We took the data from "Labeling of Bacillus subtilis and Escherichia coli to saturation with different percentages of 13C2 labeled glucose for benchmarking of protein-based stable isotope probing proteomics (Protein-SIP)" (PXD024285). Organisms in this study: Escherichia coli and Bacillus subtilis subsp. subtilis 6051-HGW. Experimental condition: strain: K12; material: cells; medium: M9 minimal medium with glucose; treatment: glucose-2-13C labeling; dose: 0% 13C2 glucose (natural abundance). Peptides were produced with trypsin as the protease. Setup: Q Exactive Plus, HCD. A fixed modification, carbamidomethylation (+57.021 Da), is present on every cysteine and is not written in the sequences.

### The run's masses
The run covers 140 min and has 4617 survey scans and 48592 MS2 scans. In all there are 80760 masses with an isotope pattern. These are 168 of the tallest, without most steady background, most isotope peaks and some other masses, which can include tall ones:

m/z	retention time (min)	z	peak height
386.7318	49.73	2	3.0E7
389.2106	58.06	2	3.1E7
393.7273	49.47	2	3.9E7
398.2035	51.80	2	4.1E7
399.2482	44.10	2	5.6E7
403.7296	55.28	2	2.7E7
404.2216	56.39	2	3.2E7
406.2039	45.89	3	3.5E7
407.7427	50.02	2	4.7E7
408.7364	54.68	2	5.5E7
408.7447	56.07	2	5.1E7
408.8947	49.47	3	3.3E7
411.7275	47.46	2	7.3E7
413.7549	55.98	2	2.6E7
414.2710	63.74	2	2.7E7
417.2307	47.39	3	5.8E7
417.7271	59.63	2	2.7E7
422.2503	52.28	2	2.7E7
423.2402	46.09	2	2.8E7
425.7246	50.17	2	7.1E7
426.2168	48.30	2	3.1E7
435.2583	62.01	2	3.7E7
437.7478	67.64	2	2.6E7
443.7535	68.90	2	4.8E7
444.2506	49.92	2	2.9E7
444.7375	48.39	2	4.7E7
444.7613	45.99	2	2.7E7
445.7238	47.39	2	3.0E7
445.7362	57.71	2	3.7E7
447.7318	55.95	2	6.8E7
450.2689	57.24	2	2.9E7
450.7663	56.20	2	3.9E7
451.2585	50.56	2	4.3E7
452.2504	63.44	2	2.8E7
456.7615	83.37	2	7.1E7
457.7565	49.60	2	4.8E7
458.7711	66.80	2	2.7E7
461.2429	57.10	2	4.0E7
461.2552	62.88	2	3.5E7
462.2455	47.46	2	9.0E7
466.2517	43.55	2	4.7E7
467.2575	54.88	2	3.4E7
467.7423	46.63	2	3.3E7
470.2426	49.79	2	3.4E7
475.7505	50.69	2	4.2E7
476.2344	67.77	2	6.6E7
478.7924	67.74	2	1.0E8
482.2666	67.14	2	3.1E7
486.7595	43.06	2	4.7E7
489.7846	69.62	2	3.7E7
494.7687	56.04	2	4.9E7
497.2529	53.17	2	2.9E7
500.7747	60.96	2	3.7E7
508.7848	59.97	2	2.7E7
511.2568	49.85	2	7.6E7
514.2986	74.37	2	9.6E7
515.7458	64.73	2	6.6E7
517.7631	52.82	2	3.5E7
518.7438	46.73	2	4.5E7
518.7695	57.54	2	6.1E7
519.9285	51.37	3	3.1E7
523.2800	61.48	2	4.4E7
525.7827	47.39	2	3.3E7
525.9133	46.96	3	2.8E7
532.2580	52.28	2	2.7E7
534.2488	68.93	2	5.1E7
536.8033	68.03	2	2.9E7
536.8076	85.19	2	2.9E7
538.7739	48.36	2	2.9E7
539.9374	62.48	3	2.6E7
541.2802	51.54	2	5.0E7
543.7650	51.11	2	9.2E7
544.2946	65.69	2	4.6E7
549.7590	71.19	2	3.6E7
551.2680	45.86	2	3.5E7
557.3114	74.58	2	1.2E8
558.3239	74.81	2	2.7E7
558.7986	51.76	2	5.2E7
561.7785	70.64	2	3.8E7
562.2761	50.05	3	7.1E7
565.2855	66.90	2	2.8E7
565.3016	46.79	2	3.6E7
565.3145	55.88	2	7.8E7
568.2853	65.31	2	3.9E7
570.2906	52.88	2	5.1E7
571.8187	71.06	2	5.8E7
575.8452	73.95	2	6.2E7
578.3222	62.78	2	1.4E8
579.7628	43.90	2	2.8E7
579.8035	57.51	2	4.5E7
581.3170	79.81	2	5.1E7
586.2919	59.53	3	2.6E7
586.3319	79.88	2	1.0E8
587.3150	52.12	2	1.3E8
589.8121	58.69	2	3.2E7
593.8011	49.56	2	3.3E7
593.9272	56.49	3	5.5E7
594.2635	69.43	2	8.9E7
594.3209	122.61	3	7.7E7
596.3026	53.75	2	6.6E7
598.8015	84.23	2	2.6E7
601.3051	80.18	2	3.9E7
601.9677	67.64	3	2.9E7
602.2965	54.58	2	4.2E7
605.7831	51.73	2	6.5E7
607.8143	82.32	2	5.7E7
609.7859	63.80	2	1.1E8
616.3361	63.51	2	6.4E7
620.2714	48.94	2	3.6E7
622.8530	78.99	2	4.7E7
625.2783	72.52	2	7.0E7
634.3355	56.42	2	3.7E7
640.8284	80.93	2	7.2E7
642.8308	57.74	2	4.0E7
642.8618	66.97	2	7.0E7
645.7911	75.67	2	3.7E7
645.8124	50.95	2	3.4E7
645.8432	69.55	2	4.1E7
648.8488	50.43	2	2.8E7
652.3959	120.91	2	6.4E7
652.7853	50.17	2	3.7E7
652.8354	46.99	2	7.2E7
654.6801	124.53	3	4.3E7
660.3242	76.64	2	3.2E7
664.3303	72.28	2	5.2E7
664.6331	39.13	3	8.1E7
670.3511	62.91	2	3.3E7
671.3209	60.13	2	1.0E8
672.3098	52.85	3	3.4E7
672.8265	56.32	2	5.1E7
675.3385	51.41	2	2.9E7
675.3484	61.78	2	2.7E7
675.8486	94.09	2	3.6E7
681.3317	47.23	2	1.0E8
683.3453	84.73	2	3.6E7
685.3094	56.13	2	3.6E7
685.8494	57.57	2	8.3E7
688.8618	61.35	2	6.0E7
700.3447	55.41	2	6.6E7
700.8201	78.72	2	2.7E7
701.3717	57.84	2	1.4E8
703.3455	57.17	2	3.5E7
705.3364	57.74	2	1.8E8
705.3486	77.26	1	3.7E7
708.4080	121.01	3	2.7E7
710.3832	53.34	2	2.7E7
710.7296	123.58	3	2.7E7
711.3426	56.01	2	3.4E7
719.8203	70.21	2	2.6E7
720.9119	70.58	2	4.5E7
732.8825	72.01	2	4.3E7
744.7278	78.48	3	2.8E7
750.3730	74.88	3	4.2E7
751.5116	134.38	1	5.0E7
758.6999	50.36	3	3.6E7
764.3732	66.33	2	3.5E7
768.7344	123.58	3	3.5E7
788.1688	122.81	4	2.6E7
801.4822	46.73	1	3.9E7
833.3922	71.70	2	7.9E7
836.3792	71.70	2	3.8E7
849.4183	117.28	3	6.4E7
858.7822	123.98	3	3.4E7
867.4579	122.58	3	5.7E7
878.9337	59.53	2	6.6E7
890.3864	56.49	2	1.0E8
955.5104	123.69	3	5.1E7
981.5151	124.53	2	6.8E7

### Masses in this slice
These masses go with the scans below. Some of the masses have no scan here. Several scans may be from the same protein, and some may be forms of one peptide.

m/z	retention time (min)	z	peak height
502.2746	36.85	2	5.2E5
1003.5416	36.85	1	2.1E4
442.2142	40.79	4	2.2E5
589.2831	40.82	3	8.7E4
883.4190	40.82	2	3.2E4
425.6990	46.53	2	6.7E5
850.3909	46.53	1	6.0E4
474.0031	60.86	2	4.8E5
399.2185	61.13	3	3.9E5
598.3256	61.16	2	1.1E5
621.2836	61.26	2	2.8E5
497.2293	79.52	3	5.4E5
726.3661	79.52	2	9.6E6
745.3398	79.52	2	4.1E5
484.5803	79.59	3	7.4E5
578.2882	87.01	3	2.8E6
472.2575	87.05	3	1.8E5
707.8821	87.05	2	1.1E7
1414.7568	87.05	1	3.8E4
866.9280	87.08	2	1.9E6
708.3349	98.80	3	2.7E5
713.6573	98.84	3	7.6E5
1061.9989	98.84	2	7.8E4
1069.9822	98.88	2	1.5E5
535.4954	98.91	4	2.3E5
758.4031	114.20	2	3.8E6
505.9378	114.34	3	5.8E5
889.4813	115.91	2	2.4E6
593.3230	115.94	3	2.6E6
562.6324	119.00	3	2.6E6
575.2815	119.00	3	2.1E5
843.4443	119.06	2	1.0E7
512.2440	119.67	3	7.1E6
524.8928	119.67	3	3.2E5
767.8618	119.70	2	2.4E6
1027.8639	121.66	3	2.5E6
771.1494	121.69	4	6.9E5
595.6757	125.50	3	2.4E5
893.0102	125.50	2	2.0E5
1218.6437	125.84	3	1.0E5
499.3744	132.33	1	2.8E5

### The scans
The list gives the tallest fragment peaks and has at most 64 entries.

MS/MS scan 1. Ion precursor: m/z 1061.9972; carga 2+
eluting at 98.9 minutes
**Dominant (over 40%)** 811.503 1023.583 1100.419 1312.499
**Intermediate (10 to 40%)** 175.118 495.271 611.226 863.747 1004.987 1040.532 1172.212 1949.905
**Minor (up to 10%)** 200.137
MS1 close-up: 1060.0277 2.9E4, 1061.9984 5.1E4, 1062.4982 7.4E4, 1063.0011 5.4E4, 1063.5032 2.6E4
Proposed peptide: DVTTGDTLCDPDAPIILER with a sodium ion in place of a proton (+21.982 Da) (unlocalised) (0.40)
From: Elongation factor G (fusA, P0A6N0), if the peptide is right
Marked peaks:
  175.118 y1+
  611.226 b6+
  811.503 y7+
  1023.583 y9+
  1100.419 b10+
  1312.499 b12+

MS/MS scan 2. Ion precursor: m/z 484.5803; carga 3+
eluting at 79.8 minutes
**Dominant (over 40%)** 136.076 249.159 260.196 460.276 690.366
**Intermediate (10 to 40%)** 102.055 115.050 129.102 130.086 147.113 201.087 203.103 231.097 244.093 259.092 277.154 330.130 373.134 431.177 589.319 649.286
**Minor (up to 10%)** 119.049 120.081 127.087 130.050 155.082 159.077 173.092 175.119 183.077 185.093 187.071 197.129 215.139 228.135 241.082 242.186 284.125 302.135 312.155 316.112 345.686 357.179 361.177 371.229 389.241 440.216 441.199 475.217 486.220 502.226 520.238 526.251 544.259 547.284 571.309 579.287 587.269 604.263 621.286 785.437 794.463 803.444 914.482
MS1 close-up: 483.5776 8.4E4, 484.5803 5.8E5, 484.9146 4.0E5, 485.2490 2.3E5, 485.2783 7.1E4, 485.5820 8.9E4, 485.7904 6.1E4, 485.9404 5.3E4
Proposed peptide: YLGGEELTEAEIK (0.99)
From: Elongation factor G (fusA, P0A6N0)
Marked peaks:
  102.055 Imm-E
  115.050 int GG
  129.102 y1-H2O+
  130.086 y1-NH3+
  136.076 Imm-Y
  147.113 y1+
  159.077 int GE-CO
  173.092 int EA-CO
  183.077 int EA-H2O
  187.071 int GE
  197.129 int LT-H2O
  201.087 int EA
  203.103 int TE-CO
  215.139 int LT
  228.135 int LGG
  231.097 int TE
  241.082 int EE-H2O
  242.186 y2-H2O+
  244.093 int GGE
  249.159 a2+
  259.092 int EE
  260.196 y2+
  277.154 b2+
  284.125 int TEA-H2O
  302.135 int TEA
  316.112 int GEE
  330.130 int EAE
  345.686 y6++
  357.179 int LGGE
  371.229 y3-H2O+
  373.134 int GGEE
  389.241 y3+
  431.177 int TEAE
  460.276 y4+
  502.226 b5-H2O+
  520.238 b5+
  571.309 y5-H2O+
  579.287 y11-H2O++
  589.319 y5+
  621.286 a6+
  649.286 b6+
  690.366 y6+
  785.437 y7-H2O+
  803.444 y7+
  914.482 y8-H2O+

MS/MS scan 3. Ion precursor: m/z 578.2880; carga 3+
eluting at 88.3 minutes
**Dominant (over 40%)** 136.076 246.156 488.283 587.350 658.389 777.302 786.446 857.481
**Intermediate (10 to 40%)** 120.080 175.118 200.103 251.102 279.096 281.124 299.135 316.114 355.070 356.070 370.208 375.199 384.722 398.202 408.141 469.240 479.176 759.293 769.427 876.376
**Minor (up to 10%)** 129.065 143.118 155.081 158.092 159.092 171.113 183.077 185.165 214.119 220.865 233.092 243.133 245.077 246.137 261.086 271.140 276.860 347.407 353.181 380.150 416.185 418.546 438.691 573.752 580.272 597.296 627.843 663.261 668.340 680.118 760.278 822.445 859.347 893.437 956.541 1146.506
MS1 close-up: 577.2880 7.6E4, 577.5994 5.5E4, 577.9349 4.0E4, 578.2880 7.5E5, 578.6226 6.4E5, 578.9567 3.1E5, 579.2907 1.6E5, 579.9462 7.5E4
Proposed peptide: YDEAPSNVAQAVIEAR (0.99)
From: Elongation factor G (fusA, P0A6N0)
Marked peaks:
  136.076 Imm-Y
  143.118 int VA-CO
  158.092 y1-NH3+
  171.113 int VA
  175.118 y1+
  200.103 int AQ
  214.119 int NV
  243.133 int IE
  245.077 int DE
  246.156 y2+
  251.102 a2+
  261.086 b2-H2O+
  271.140 int AQA
  279.096 b2+
  281.124 int PSN-H2O
  299.135 int PSN
  316.114 int DEA
  370.208 int VAQA
  375.199 y3+
  380.150 a3+
  384.722 y7-H2O++
  398.202 int PSNV
  408.141 b3+
  469.240 int PSNVA
  479.176 b4+
  488.283 y4+
  587.350 y5+
  597.296 int PSNVAQ
  627.843 y12++
  658.389 y6+
  663.261 b6+
  759.293 b7-H2O+
  760.278 b7-NH3+
  769.427 y7-NH3+
  777.302 b7+
  786.446 y7+
  857.481 y8+
  859.347 b8-NH3+
  876.376 b8+
  956.541 y9+
  1146.506 b11+

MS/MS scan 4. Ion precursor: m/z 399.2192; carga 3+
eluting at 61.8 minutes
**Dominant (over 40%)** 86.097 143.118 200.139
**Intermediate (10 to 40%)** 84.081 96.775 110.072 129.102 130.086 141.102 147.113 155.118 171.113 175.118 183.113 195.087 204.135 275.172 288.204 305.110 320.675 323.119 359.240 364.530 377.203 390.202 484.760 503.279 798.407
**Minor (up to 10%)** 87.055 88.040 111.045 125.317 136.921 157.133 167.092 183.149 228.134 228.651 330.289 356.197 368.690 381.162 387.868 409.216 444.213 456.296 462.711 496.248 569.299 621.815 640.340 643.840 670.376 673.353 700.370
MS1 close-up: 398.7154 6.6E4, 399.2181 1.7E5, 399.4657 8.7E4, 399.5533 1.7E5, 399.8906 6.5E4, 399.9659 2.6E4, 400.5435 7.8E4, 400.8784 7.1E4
Proposed peptide: NIGISAHIDAGK (0.99)
From: Elongation factor G (fusA, P0A6N0)
Marked peaks:
  84.081 Imm-K-NH3
  86.097 Imm-L/I
  87.055 a1+
  88.040 Imm-D
  110.072 Imm-H
  129.102 y1-H2O+
  130.086 y1-NH3+
  143.118 int IG-CO
  147.113 y1+
  171.113 int IG
  200.139 a2+
  204.135 y2+
  228.134 b2+
  275.172 y3+
  320.675 y6++
  356.197 y7++
  390.202 y4+
  484.760 y10++
  503.279 y5+
  640.340 y6+
  798.407 y8+

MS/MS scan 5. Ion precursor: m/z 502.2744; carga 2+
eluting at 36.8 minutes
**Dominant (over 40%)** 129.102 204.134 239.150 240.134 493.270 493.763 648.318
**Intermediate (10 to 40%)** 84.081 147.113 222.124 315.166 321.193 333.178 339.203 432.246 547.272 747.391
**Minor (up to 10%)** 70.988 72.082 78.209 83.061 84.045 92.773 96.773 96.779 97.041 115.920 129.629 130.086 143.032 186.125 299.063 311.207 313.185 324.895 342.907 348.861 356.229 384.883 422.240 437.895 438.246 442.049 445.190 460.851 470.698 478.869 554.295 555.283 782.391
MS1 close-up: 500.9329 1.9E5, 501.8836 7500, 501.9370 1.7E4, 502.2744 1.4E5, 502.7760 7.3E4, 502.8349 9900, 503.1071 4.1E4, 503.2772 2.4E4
Proposed peptide: QKVTDVEGK (0.99)
From: Elongation factor G (fusA, P0A6N0)
Marked peaks:
  72.082 Imm-V
  84.045 Imm-E-H2O
  84.081 Imm-K-NH3
  129.102 y1-H2O+
  130.086 y1-NH3+
  147.113 y1+
  186.125 y2-H2O+
  204.134 y2+
  239.150 b2-H2O+
  240.134 b2-NH3+
  315.166 y3-H2O+
  333.178 y3+
  339.203 b3-NH3+
  356.229 b3+
  432.246 y4+
  438.246 y8++
  445.190 int TDVE
  493.270 parent-H2O++
  493.763 parent-NH3++
  547.272 y5+
  554.295 b5-H2O+
  555.283 b5-NH3+
  648.318 y6+
  747.391 y7+

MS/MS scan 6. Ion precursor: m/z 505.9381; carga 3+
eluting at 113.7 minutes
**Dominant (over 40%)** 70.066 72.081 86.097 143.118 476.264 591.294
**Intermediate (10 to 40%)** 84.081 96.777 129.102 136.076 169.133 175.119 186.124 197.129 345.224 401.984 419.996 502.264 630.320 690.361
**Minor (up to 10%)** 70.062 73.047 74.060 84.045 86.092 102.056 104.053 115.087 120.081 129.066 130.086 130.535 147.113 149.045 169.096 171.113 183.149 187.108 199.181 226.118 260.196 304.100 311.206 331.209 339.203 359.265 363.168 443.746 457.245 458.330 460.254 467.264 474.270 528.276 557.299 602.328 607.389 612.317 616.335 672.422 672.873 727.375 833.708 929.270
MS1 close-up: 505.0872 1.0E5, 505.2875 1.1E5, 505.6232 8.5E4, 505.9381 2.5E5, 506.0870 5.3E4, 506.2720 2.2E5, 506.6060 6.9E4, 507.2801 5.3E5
Proposed peptide: AGPLAGYPVVDMGIR (0.99)
From: Elongation factor G (fusA, P0A6N0)
Marked peaks:
  70.066 Imm-P
  72.081 Imm-V
  86.097 Imm-L/I
  104.053 Imm-M
  129.066 b2+
  136.076 Imm-Y
  143.118 int GI-CO
  169.133 int PV-CO
  171.113 int GI
  175.119 y1+
  197.129 int PV
  226.118 b3+
  311.206 a4+
  339.203 b4+
  345.224 y3+
  443.746 y8++
  467.264 b6+
  476.264 y4+
  502.264 int PLAGY
  591.294 y5+
  602.328 a7+
  612.317 b7-H2O+
  630.320 b7+
  690.361 y6+
  727.375 b8+

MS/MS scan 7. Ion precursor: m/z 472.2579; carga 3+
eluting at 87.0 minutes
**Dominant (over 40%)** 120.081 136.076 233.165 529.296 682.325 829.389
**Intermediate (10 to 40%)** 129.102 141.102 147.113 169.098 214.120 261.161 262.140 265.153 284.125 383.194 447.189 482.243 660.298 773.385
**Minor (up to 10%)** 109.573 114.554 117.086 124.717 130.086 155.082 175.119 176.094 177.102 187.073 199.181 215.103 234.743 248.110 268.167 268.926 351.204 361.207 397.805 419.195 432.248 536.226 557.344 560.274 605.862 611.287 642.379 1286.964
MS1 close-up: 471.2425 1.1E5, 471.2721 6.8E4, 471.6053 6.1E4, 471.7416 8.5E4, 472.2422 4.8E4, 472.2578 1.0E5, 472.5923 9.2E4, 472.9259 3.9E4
Proposed peptide: GGVIPGEYIPAVDK (0.99)
From: Elongation factor G (fusA, P0A6N0)
Marked peaks:
  129.102 y1-H2O+
  130.086 y1-NH3+
  136.076 Imm-Y
  147.113 y1+
  214.120 b3+
  262.140 y2+
  265.153 y5++
  268.167 int IPG
  284.125 int PGE
  361.207 y3+
  383.194 int PAVD
  432.248 y4+
  447.189 int PGEY
  529.296 y5+
  560.274 int PGEYI
  642.379 y6+
  773.385 b8+

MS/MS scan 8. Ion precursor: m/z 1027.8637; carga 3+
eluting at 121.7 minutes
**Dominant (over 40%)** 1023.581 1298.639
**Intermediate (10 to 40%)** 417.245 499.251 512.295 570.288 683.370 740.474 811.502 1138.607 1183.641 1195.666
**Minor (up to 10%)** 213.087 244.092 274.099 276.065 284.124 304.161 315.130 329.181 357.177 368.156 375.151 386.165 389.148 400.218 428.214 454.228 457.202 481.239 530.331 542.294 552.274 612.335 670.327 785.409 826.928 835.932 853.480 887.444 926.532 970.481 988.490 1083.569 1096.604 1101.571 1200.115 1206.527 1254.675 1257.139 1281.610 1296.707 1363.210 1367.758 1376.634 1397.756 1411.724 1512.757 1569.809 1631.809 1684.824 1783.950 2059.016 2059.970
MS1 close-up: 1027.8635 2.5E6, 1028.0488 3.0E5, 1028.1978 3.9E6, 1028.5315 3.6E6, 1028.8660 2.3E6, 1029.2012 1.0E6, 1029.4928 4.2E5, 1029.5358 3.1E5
Proposed peptide: AGDIAAAIGLKDVTTGDTLCDPDAPIILER (0.99)
From: Elongation factor G (fusA, P0A6N0)
Marked peaks:
  213.087 int DP
  244.092 b3+
  276.065 int CD
  284.124 int PDA
  304.161 y2+
  329.181 a4+
  357.177 b4+
  375.151 int TTGD
  389.148 int LCD
  400.218 y3-NH3+
  417.245 y3+
  428.214 b5+
  481.239 b6-H2O+
  499.251 b6+
  512.295 y9++
  530.331 y4+
  542.294 a7+
  552.274 b7-H2O+
  570.288 b7+
  683.370 b8+
  740.474 y6+
  785.409 b17++
  811.502 y7+
  826.928 b18-H2O++
  835.932 b18++
  853.480 b10+
  926.532 y8+
  1023.581 y9+
  1096.604 b12+
  1138.607 y10+
  1195.666 b13+
  1200.115 y22++
  1281.610 y11-NH3+
  1296.707 b14+
  1298.639 y11+
  1363.210 y26++
  1397.756 b15+
  1411.724 y12+
  1512.757 y13+
  1569.809 b17+
  1684.824 y15+
  1783.950 b19+
  2059.016 b21+

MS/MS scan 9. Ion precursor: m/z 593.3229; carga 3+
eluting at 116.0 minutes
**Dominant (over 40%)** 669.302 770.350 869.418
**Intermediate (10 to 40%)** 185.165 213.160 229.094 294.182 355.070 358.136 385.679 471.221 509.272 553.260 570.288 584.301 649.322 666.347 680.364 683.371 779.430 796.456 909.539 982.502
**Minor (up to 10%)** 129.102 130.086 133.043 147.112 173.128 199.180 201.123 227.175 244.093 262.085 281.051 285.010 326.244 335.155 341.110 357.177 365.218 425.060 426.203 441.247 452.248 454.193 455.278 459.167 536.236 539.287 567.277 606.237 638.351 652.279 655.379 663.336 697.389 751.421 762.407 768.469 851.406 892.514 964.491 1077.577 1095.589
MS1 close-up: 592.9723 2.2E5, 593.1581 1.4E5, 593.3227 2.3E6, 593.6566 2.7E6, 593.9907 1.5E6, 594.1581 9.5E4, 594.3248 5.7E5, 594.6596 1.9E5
Proposed peptide: VLNNEIILVTCGSAFK (0.99)
From: Elongation factor G (fusA, P0A6N0)
Marked peaks:
  129.102 y1-H2O+
  130.086 y1-NH3+
  133.043 Imm-C(cam)
  147.112 y1+
  173.128 int VT-CO
  185.165 a2+
  199.180 int II-CO
  201.123 int VT
  213.160 b2+
  227.175 int II
  229.094 int NN
  244.093 int NE
  262.085 int TC
  294.182 y2+
  326.244 int ILV
  335.155 y6++
  357.177 int NEI
  358.136 int NNE
  365.218 y3+
  385.679 y7++
  426.203 y8-H2O++
  441.247 b4+
  452.248 y4+
  471.221 int LNNE
  509.272 y5+
  539.287 y10-H2O++
  553.260 b5-NH3+
  570.288 b5+
  652.279 y6-NH3+
  655.379 a6+
  666.347 b6-NH3+
  669.302 y6+
  683.371 b6+
  770.350 y7+
  779.430 b7-NH3+
  796.456 b7+
  851.406 y8-H2O+
  869.418 y8+
  892.514 b8-NH3+
  909.539 b8+
  964.491 y9-H2O+
  982.502 y9+
  1077.577 y10-H2O+
  1095.589 y10+

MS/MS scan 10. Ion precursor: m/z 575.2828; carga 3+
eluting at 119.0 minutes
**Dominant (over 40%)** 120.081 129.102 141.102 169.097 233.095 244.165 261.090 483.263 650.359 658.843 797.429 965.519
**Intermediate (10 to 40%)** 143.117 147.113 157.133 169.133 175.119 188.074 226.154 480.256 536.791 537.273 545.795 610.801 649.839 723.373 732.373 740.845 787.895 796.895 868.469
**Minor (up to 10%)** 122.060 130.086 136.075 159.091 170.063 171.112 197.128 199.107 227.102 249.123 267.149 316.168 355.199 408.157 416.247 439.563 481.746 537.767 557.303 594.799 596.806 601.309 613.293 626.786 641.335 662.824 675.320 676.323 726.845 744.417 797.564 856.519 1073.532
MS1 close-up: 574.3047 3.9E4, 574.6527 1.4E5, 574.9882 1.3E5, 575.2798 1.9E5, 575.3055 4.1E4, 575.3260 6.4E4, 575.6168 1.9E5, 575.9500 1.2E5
Proposed peptide: MEFPEPVISIAVEPK and a potassium ion in place of a proton (+37.956 Da), position not fixed by the fragments (0.40)
From: Elongation factor G (fusA, P0A6N0), if the peptide is right
Marked peaks:
  120.081 Imm-F
  129.102 y1-H2O+
  130.086 y1-NH3+
  147.113 y1+
  226.154 y2-H2O+
  233.095 a2+
  244.165 y2+
  261.090 b2+
  355.199 y3-H2O+
  408.157 b3+
  439.563 y12+++
  601.309 y11-H2O++
  649.839 y12-H2O++
  658.843 y12++
  723.373 y13-H2O++
  732.373 y13++
  787.895 y14-H2O++
  796.895 y14++
  856.519 y8+

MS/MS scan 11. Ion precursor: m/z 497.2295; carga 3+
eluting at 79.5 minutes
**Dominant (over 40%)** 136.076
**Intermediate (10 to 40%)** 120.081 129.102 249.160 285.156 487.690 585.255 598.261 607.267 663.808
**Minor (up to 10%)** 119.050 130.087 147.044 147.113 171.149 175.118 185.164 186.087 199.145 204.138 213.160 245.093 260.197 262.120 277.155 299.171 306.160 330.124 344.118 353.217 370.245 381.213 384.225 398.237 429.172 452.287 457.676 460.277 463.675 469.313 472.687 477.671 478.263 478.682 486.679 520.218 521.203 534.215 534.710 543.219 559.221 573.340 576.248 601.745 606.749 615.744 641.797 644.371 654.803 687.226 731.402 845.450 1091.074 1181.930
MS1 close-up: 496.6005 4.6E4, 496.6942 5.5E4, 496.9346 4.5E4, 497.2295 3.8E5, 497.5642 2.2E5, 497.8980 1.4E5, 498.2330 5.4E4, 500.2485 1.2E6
Against scan 2, the neutral mass is about 37.95 Da heavier. Recurring here: scan 2's b2+, y1+, y2+ and y4+. Shifted by that mass: that scan's b6+ to 687.226.
Proposed peptide: YLGGEELTEAEIK, carrying a calcium ion in place of two protons (+37.947 Da) at an undetermined site (0.90)
From: Elongation factor G (fusA, P0A6N0)
Marked peaks:
  129.102 y1-H2O+
  130.087 y1-NH3+
  136.076 Imm-Y
  147.113 y1+
  249.160 a2+
  260.197 y2+
  277.155 b2+
  460.277 y4+
  598.261 y11-H2O++
  607.267 y11++
  654.803 y12-H2O++
  663.808 y12++
  687.226 b6+

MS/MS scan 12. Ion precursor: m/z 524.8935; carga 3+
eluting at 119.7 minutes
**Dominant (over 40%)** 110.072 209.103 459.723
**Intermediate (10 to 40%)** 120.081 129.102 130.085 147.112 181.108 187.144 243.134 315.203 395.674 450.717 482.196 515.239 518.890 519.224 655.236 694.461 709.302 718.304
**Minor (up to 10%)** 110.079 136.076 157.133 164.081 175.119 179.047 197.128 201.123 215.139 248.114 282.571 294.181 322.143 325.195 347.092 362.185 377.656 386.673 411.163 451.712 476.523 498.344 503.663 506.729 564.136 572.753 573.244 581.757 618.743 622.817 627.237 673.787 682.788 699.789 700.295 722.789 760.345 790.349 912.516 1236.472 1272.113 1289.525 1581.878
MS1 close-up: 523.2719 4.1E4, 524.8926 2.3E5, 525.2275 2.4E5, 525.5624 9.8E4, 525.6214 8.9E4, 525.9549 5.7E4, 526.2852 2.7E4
Proposed peptide: HASDDEPFSALAFK, carrying a calcium ion in place of two protons (+37.947 Da) at an undetermined site (0.90)
From: Elongation factor G (fusA, P0A6N0)
Marked peaks:
  110.072 Imm-H
  120.081 Imm-F
  129.102 y1-H2O+
  130.085 y1-NH3+
  147.112 y1+
  181.108 a2+
  209.103 b2+
  282.571 b5++
  294.181 y2+
  347.092 b6++
  411.163 b4+
  503.663 b9-H2O++
  518.890 parent-H2O+++
  519.224 parent-H2O+++ isotope
  564.136 b5+
  572.753 y10-H2O++
  573.244 y10-NH3++
  581.757 y10++
  673.787 y12-H2O++
  682.788 y12++
  709.302 y13-H2O++
  718.304 y13++

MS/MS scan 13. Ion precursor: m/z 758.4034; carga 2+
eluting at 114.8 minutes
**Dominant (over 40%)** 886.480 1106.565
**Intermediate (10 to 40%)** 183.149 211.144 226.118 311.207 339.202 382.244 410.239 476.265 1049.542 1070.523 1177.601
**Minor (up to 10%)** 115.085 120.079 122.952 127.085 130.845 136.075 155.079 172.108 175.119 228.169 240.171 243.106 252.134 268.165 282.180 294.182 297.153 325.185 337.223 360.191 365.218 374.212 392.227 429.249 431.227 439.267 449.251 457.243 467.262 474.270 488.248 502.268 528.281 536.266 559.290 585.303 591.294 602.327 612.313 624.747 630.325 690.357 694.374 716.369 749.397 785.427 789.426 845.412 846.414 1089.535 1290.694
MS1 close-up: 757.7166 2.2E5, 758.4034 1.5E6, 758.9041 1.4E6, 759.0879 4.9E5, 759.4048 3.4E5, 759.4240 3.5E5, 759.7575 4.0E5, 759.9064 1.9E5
The same neutral mass as scan 6, at another charge. Shared peaks include scan 6's b3+, b4+, b6+, b7+, y1+, y4+, y5+ and y6+.
Proposed peptide: AGPLAGYPVVDMGIR (0.99)
From: Elongation factor G (fusA, P0A6N0)
Marked peaks:
  127.085 int GP-CO
  136.075 Imm-Y
  155.079 int GP
  175.119 y1+
  183.149 int PL-CO
  211.144 int PL
  226.118 b3+
  268.165 int GPL
  282.180 int PLA
  311.207 a4+
  339.202 b4+
  360.191 int YPV
  382.244 a5+
  392.227 b5-H2O+
  410.239 b5+
  439.267 a6+
  449.251 b6-H2O+
  467.262 b6+
  476.265 y4+
  502.268 int PLAGY
  591.294 y5+
  602.327 a7+
  612.313 b7-H2O+
  630.325 b7+
  690.357 y6+
  694.374 y13++
  749.397 parent-H2O++
  789.426 y7+
  886.480 y8+
  1049.542 y9+
  1089.535 y10-NH3+
  1106.565 y10+
  1177.601 y11+
  1290.694 y12+

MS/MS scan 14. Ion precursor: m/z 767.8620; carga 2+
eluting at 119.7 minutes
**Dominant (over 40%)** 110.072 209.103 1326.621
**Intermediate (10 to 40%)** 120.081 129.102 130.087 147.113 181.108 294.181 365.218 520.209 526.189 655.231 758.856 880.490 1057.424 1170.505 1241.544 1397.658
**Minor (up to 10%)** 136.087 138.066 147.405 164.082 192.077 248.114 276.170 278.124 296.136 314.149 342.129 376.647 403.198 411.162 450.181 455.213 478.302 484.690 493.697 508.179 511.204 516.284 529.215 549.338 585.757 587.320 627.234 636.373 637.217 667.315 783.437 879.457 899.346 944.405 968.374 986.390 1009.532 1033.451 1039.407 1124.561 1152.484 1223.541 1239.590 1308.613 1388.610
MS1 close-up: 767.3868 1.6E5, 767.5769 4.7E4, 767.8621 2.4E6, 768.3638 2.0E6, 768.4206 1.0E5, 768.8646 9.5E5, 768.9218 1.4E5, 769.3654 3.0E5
Compared with scan 12, the neutral mass is about 37.95 Da lighter. Shared peaks include that scan's b2+, b4+, y1+ and y2+. Shifted by that mass: that scan's b5+ to 526.189.
Proposed peptide: HASDDEPFSALAFK (0.99)
From: Elongation factor G (fusA, P0A6N0)
Marked peaks:
  110.072 Imm-H
  120.081 Imm-F
  129.102 y1-H2O+
  130.087 y1-NH3+
  147.113 y1+
  181.108 a2+
  209.103 b2+
  276.170 y2-H2O+
  278.124 b3-H2O+
  294.181 y2+
  296.136 b3+
  342.129 int DEP
  365.218 y3+
  376.647 b7++
  403.198 int PFSA
  411.162 b4+
  450.181 b8++
  478.302 y4+
  484.690 b9-H2O++
  493.697 b9++
  508.179 b5-H2O+
  516.284 int PFSAL
  520.209 b10-H2O++
  526.189 b5+
  529.215 b10++
  549.338 y5+
  585.757 b11++
  587.320 int PFSALA
  627.234 a6+
  636.373 y6+
  637.217 b6-H2O+
  655.231 b6+
  758.856 parent-H2O++
  783.437 y7+
  880.490 y8+
  899.346 b8+
  968.374 b9-H2O+
  986.390 b9+
  1009.532 y9+
  1039.407 b10-H2O+
  1057.424 b10+
  1124.561 y10+
  1170.505 b11+
  1223.541 b12-H2O+
  1239.590 y11+
  1241.544 b12+
  1308.613 y12-H2O+
  1326.621 y12+
  1388.610 b13+
  1397.658 y13+

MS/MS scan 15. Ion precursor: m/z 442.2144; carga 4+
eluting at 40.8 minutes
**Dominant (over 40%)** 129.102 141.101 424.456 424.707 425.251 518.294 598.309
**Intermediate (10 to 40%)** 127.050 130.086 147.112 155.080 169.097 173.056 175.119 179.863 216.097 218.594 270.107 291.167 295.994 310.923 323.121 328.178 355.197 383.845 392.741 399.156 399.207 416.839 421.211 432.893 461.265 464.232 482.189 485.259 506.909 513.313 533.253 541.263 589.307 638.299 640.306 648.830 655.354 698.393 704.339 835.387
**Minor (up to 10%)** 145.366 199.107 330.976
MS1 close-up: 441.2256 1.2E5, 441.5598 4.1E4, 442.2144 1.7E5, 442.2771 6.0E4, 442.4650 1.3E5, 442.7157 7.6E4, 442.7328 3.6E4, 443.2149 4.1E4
Proposed peptide: APGDETPEKADHGGISGK (0.99)
From: Uncharacterized tRNA/rRNA methyltransferase YfiF (yfiF, P0AGJ6)
Marked peaks:
  129.102 y1-H2O+
  130.086 y1-NH3+
  141.101 a2+
  147.112 y1+
  155.080 int PG
  169.097 b2+
  173.056 int GD
  199.107 int TP
  270.107 int PGD
  291.167 y3+
  328.178 y7++
  355.197 int PEK
  399.207 y12+++
  421.211 y9++
  424.456 y17++++
  424.707 y17++++ isotope
  432.893 y13+++
  461.265 y5+
  485.259 y10++
  518.294 y6+
  533.253 y16+++
  541.263 y11-NH3++
  589.307 y12-H2O++
  598.309 y12++
  648.830 y13++
  655.354 y7+
  704.339 y14-H2O++

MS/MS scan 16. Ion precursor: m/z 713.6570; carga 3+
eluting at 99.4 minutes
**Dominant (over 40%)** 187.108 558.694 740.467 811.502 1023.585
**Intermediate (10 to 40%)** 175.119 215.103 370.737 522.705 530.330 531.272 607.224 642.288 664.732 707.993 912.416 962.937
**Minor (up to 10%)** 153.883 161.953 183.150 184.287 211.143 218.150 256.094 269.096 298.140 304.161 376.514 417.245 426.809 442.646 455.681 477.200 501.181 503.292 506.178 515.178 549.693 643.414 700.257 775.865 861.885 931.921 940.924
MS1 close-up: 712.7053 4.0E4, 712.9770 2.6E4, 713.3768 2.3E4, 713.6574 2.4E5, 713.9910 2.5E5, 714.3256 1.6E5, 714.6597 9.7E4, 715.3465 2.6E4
Relative to scan 8, the neutral mass is about 942.62 Da lighter. The peaks in common include scan 8's y2+, y3+, y4+, y6+, y7+ and y9+.
Proposed peptide: DVTTGDTLCDPDAPIILER and a calcium ion in place of two protons (+37.947 Da), position not fixed by the fragments (0.90)
From: Elongation factor G (fusA, P0A6N0)
Marked peaks:
  175.119 y1+
  183.150 int PI-CO
  187.108 a2+
  211.143 int PI
  215.103 b2+
  298.140 b3-H2O+
  304.161 y2+
  370.737 y6++
  417.245 y3+
  503.292 y9-H2O++
  530.330 y4+
  642.288 y17+++
  643.414 y5+
  740.467 y6+
  775.865 y13++
  811.502 y7+
  861.885 y15++
  912.416 y16++
  962.937 y17++
  1023.585 y9+

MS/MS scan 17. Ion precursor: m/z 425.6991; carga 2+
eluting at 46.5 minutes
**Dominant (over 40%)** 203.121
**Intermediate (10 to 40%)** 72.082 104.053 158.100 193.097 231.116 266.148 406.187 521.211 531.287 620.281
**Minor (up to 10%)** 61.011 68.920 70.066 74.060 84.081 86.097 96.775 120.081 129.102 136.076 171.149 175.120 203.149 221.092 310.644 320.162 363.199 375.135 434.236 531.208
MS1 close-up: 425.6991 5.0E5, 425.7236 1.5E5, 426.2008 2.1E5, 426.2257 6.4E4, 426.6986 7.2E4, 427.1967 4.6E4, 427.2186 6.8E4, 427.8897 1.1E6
Proposed peptide: MVVDCAR (0.95)
From: 4-hydroxy-3-methylbut-2-en-1-yl diphosphate synthase (flavodoxin) (ispG, P62622)
Marked peaks:
  72.082 Imm-V
  104.053 Imm-M
  175.120 y1+
  203.121 a2+
  231.116 b2+
  310.644 y5++
  375.135 int VDC
  406.187 y3+
  521.211 y4+
  620.281 y5+

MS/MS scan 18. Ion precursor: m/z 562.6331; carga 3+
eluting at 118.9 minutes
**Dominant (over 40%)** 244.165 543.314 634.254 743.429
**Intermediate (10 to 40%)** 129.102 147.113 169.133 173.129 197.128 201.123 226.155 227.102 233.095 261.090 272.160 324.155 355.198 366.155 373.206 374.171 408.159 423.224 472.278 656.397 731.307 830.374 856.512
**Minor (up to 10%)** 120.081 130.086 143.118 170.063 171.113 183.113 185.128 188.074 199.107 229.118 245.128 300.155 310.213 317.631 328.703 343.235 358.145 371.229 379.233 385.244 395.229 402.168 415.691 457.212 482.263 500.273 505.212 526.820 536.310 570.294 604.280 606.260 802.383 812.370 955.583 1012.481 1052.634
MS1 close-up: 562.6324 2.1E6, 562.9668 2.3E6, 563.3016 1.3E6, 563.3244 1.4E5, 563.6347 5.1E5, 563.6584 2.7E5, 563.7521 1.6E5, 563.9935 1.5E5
Proposed peptide: MEFPEPVISIAVEPK (0.99)
From: Elongation factor G (fusA, P0A6N0)
Marked peaks:
  120.081 Imm-F
  129.102 y1-H2O+
  130.086 y1-NH3+
  143.118 int AV-CO
  147.113 y1+
  169.133 int PV-CO
  171.113 int AV
  173.129 int IS-CO
  183.113 int IS-H2O
  185.128 int IA
  197.128 int PV
  199.107 int PE-CO
  201.123 int IS
  226.155 y2-H2O+
  227.102 int PE
  229.118 int VE
  233.095 a2+
  244.165 y2+
  245.128 int FP
  261.090 b2+
  272.160 y5++
  300.155 int AVE
  310.213 int PVI
  324.155 int PEP
  328.703 y6++
  355.198 y3-H2O+
  371.229 int SIAV
  373.206 y3+
  374.171 int EFP
  385.244 int ISIA
  408.159 b3+
  423.224 int PEPV
  472.278 y4+
  505.212 b4+
  526.820 y10++
  536.310 int PEPVI
  543.314 y5+
  606.260 a5+
  634.254 b5+
  656.397 y6+
  731.307 b6+
  743.429 y7+
  802.383 a7+
  812.370 b7-H2O+
  830.374 b7+
  856.512 y8+
  955.583 y9+
  1012.481 b9-H2O+
  1052.634 y10+

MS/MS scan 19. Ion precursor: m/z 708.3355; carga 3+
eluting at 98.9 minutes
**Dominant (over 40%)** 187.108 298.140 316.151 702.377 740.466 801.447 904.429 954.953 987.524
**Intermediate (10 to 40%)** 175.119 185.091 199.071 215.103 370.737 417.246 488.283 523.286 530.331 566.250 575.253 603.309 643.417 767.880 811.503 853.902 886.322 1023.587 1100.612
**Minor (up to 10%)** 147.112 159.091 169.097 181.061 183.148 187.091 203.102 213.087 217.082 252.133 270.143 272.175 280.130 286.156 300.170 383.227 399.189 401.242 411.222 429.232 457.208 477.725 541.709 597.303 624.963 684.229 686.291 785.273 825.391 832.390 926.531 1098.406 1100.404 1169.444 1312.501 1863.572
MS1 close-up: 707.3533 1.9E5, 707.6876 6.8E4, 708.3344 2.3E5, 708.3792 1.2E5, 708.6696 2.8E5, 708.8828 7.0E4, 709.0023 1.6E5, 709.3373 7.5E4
Against scan 16, this peptide measures about 15.96 Da lighter. The peaks in common include that scan's y1+, y3+, y4+, y5+, y6+, y6++, y7+ and y9+. Moved by the same mass, divided by the ion's charge: scan 16's y13++ to 767.880, y15++ to 853.902, y16++ to 904.429, y17++ to 954.953.
Proposed peptide: DVTTGDTLCDPDAPIILER with a sodium ion in place of a proton (+21.982 Da); the site is not settled (0.90)
From: Elongation factor G (fusA, P0A6N0)
Marked peaks:
  169.097 int AP
  175.119 y1+
  185.091 int PD-CO
  187.108 a2+
  199.071 int DT-H2O
  203.102 int TT
  213.087 int PD
  215.103 b2+
  217.082 int DT
  298.140 b3-H2O+
  316.151 b3+
  370.737 y6++
  399.189 b4-H2O+
  417.246 y3+
  530.331 y4+
  643.417 y5+
  740.466 y6+
  767.880 y13++
  811.503 y7+
  825.391 y14++
  853.902 y15++
  904.429 y16++
  926.531 y8+
  954.953 y17++
  1023.587 y9+
  1312.501 b12+

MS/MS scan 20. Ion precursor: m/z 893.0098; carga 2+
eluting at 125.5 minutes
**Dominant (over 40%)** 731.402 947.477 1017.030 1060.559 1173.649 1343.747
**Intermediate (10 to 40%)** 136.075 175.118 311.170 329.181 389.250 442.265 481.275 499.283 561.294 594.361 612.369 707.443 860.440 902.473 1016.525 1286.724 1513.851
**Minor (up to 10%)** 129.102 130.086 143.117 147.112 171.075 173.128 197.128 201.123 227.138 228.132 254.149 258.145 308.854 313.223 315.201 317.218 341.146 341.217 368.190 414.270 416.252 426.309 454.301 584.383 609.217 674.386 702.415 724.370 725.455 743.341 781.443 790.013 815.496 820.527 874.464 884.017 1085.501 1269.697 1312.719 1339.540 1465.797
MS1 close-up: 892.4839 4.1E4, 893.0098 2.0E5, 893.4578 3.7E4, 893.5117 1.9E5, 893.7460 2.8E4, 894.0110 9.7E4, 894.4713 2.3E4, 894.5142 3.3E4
Proposed peptide: SAIGLGLLLSEGIGDTLR (0.99)
From: 4-hydroxy-3-methylbut-2-en-1-yl diphosphate synthase (flavodoxin) (ispG, P62622)
Marked peaks:
  173.128 int LS-CO
  175.118 y1+
  201.123 int LS
  228.132 int GLG
  254.149 b3-H2O+
  311.170 b4-H2O+
  329.181 b4+
  341.217 int IGLG
  389.250 y3+
  414.270 a5+
  442.265 b5+
  481.275 b6-H2O+
  499.283 b6+
  561.294 y5+
  594.361 b7-H2O+
  612.369 b7+
  674.386 y6+
  707.443 b8-H2O+
  725.455 b8+
  731.402 y7+
  820.527 b9-H2O+
  860.440 y8+
  947.477 y9+
  1060.559 y10+
  1173.649 y11+
  1269.697 y12-NH3+
  1286.724 y12+
  1343.747 y13+
  1513.851 y15+

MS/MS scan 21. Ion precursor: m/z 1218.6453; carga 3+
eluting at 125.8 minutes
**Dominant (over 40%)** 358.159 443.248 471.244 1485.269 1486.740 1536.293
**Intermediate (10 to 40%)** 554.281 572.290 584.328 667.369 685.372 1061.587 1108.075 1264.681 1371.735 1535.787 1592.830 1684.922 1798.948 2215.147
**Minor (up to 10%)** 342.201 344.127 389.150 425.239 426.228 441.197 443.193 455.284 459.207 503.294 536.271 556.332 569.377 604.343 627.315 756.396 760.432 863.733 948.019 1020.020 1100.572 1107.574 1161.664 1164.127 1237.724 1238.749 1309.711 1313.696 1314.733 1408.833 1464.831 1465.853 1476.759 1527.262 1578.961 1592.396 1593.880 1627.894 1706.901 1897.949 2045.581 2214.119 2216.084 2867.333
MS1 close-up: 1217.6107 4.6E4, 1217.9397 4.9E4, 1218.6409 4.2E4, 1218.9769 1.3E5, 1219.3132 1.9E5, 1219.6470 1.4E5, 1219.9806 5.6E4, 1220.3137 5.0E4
Proposed peptide: LEDIITPMDVSIIGCVVNGPGEALVSTLGVTGGNKK (0.90)
From: 4-hydroxy-3-methylbut-2-en-1-yl diphosphate synthase (flavodoxin) (ispG, P62622)
Marked peaks:
  342.201 int DII
  344.127 int PMD
  358.159 b3+
  443.193 int PMDV
  443.248 a4+
  471.244 b4+
  503.294 y5+
  556.332 a5+
  584.328 b5+
  604.343 y6+
  667.369 b6-H2O+
  685.372 b6+
  760.432 y8+
  1061.587 y11+
  1107.574 y23++
  1164.127 y24++
  1313.696 y27++
  1476.759 y30-NH3++
  1485.269 y30++
  1527.262 y31-NH3++
  1535.787 y31++
  1627.894 y17+
  1684.922 y18+
  1798.948 y19+
  2214.119 y23+

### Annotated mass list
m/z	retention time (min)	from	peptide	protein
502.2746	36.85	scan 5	QKVTDVEGK	fusA
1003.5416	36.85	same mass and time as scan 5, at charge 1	QKVTDVEGK	fusA
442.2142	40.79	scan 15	APGDETPEKADHGGISGK	yfiF
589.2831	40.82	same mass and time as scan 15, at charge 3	APGDETPEKADHGGISGK	yfiF
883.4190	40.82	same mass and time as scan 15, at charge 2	APGDETPEKADHGGISGK	yfiF
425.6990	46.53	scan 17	MVVDCAR	ispG
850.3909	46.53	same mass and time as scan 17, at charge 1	MVVDCAR	ispG
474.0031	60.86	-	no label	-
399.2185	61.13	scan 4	NIGISAHIDAGK	fusA
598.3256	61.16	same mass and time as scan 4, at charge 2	NIGISAHIDAGK	fusA
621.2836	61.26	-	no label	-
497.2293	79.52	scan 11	YLGGEELTEAEIK, carrying a calcium ion in place of two protons (+37.947 Da) at an undetermined site	fusA
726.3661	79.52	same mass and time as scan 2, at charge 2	YLGGEELTEAEIK	fusA
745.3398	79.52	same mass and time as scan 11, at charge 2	YLGGEELTEAEIK with a calcium ion in place of two protons (+37.947 Da); the site is not settled	fusA
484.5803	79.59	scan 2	YLGGEELTEAEIK	fusA
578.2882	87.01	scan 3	YDEAPSNVAQAVIEAR	fusA
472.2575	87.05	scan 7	GGVIPGEYIPAVDK	fusA
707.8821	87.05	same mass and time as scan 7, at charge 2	GGVIPGEYIPAVDK	fusA
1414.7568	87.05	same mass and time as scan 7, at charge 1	GGVIPGEYIPAVDK	fusA
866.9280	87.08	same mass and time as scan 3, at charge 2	YDEAPSNVAQAVIEAR	fusA
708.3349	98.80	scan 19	DVTTGDTLCDPDAPIILER with a sodium ion in place of a proton (+21.982 Da); the site is not settled	fusA
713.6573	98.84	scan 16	DVTTGDTLCDPDAPIILER + a calcium ion in place of two protons (+37.947 Da) (site open)	fusA
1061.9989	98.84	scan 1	DVTTGDTLCDPDAPIILER and a sodium ion in place of a proton (+21.982 Da), position not fixed by the fragments (only a guess)	fusA, if the peptide is right
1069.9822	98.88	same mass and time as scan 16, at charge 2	DVTTGDTLCDPDAPIILER with a calcium ion in place of two protons (+37.947 Da) (unlocalised)	fusA
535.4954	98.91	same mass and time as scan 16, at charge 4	DVTTGDTLCDPDAPIILER with a calcium ion in place of two protons (+37.947 Da) (unlocalised)	fusA
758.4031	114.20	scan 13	AGPLAGYPVVDMGIR	fusA
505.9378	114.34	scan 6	AGPLAGYPVVDMGIR	fusA
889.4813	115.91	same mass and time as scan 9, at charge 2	VLNNEIILVTCGSAFK	fusA
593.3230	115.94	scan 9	VLNNEIILVTCGSAFK	fusA
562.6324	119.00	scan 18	MEFPEPVISIAVEPK	fusA
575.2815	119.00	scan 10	MEFPEPVISIAVEPK with a potassium ion in place of a proton (+37.956 Da); the site is not settled (only a guess)	fusA, if the peptide is right
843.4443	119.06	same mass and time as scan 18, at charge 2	MEFPEPVISIAVEPK	fusA
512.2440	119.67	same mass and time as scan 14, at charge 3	HASDDEPFSALAFK	fusA
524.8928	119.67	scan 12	HASDDEPFSALAFK plus a calcium ion in place of two protons (+37.947 Da), site not determined	fusA
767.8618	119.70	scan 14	HASDDEPFSALAFK	fusA
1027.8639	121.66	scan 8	AGDIAAAIGLKDVTTGDTLCDPDAPIILER	fusA
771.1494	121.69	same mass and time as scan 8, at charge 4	AGDIAAAIGLKDVTTGDTLCDPDAPIILER	fusA
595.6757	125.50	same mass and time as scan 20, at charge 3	SAIGLGLLLSEGIGDTLR	ispG
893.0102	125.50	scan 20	SAIGLGLLLSEGIGDTLR	ispG
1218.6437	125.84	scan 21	LEDIITPMDVSIIGCVVNGPGEALVSTLGVTGGNKK	ispG
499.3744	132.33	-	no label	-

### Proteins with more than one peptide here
- Scans 2, 3, 4, 5, 6, 7, 8, 9, 11, 12, 13, 14, 16, 18 and 19: 11 peptides of Elongation factor G (fusA, P0A6N0). These scans cover residues 12-23, 237-249, 256-271, 310-323, 379-423, 496-504, 542-555, 563-577 and 687-702 of its 704 residues. Scans 1 and 10 may belong here too.
- Scans 17, 20 and 21: 3 peptides of 4-hydroxy-3-methylbut-2-en-1-yl diphosphate synthase (flavodoxin) (ispG, P62622). These scans cover residues 120-126, 220-237 and 291-326 of its 372 residues.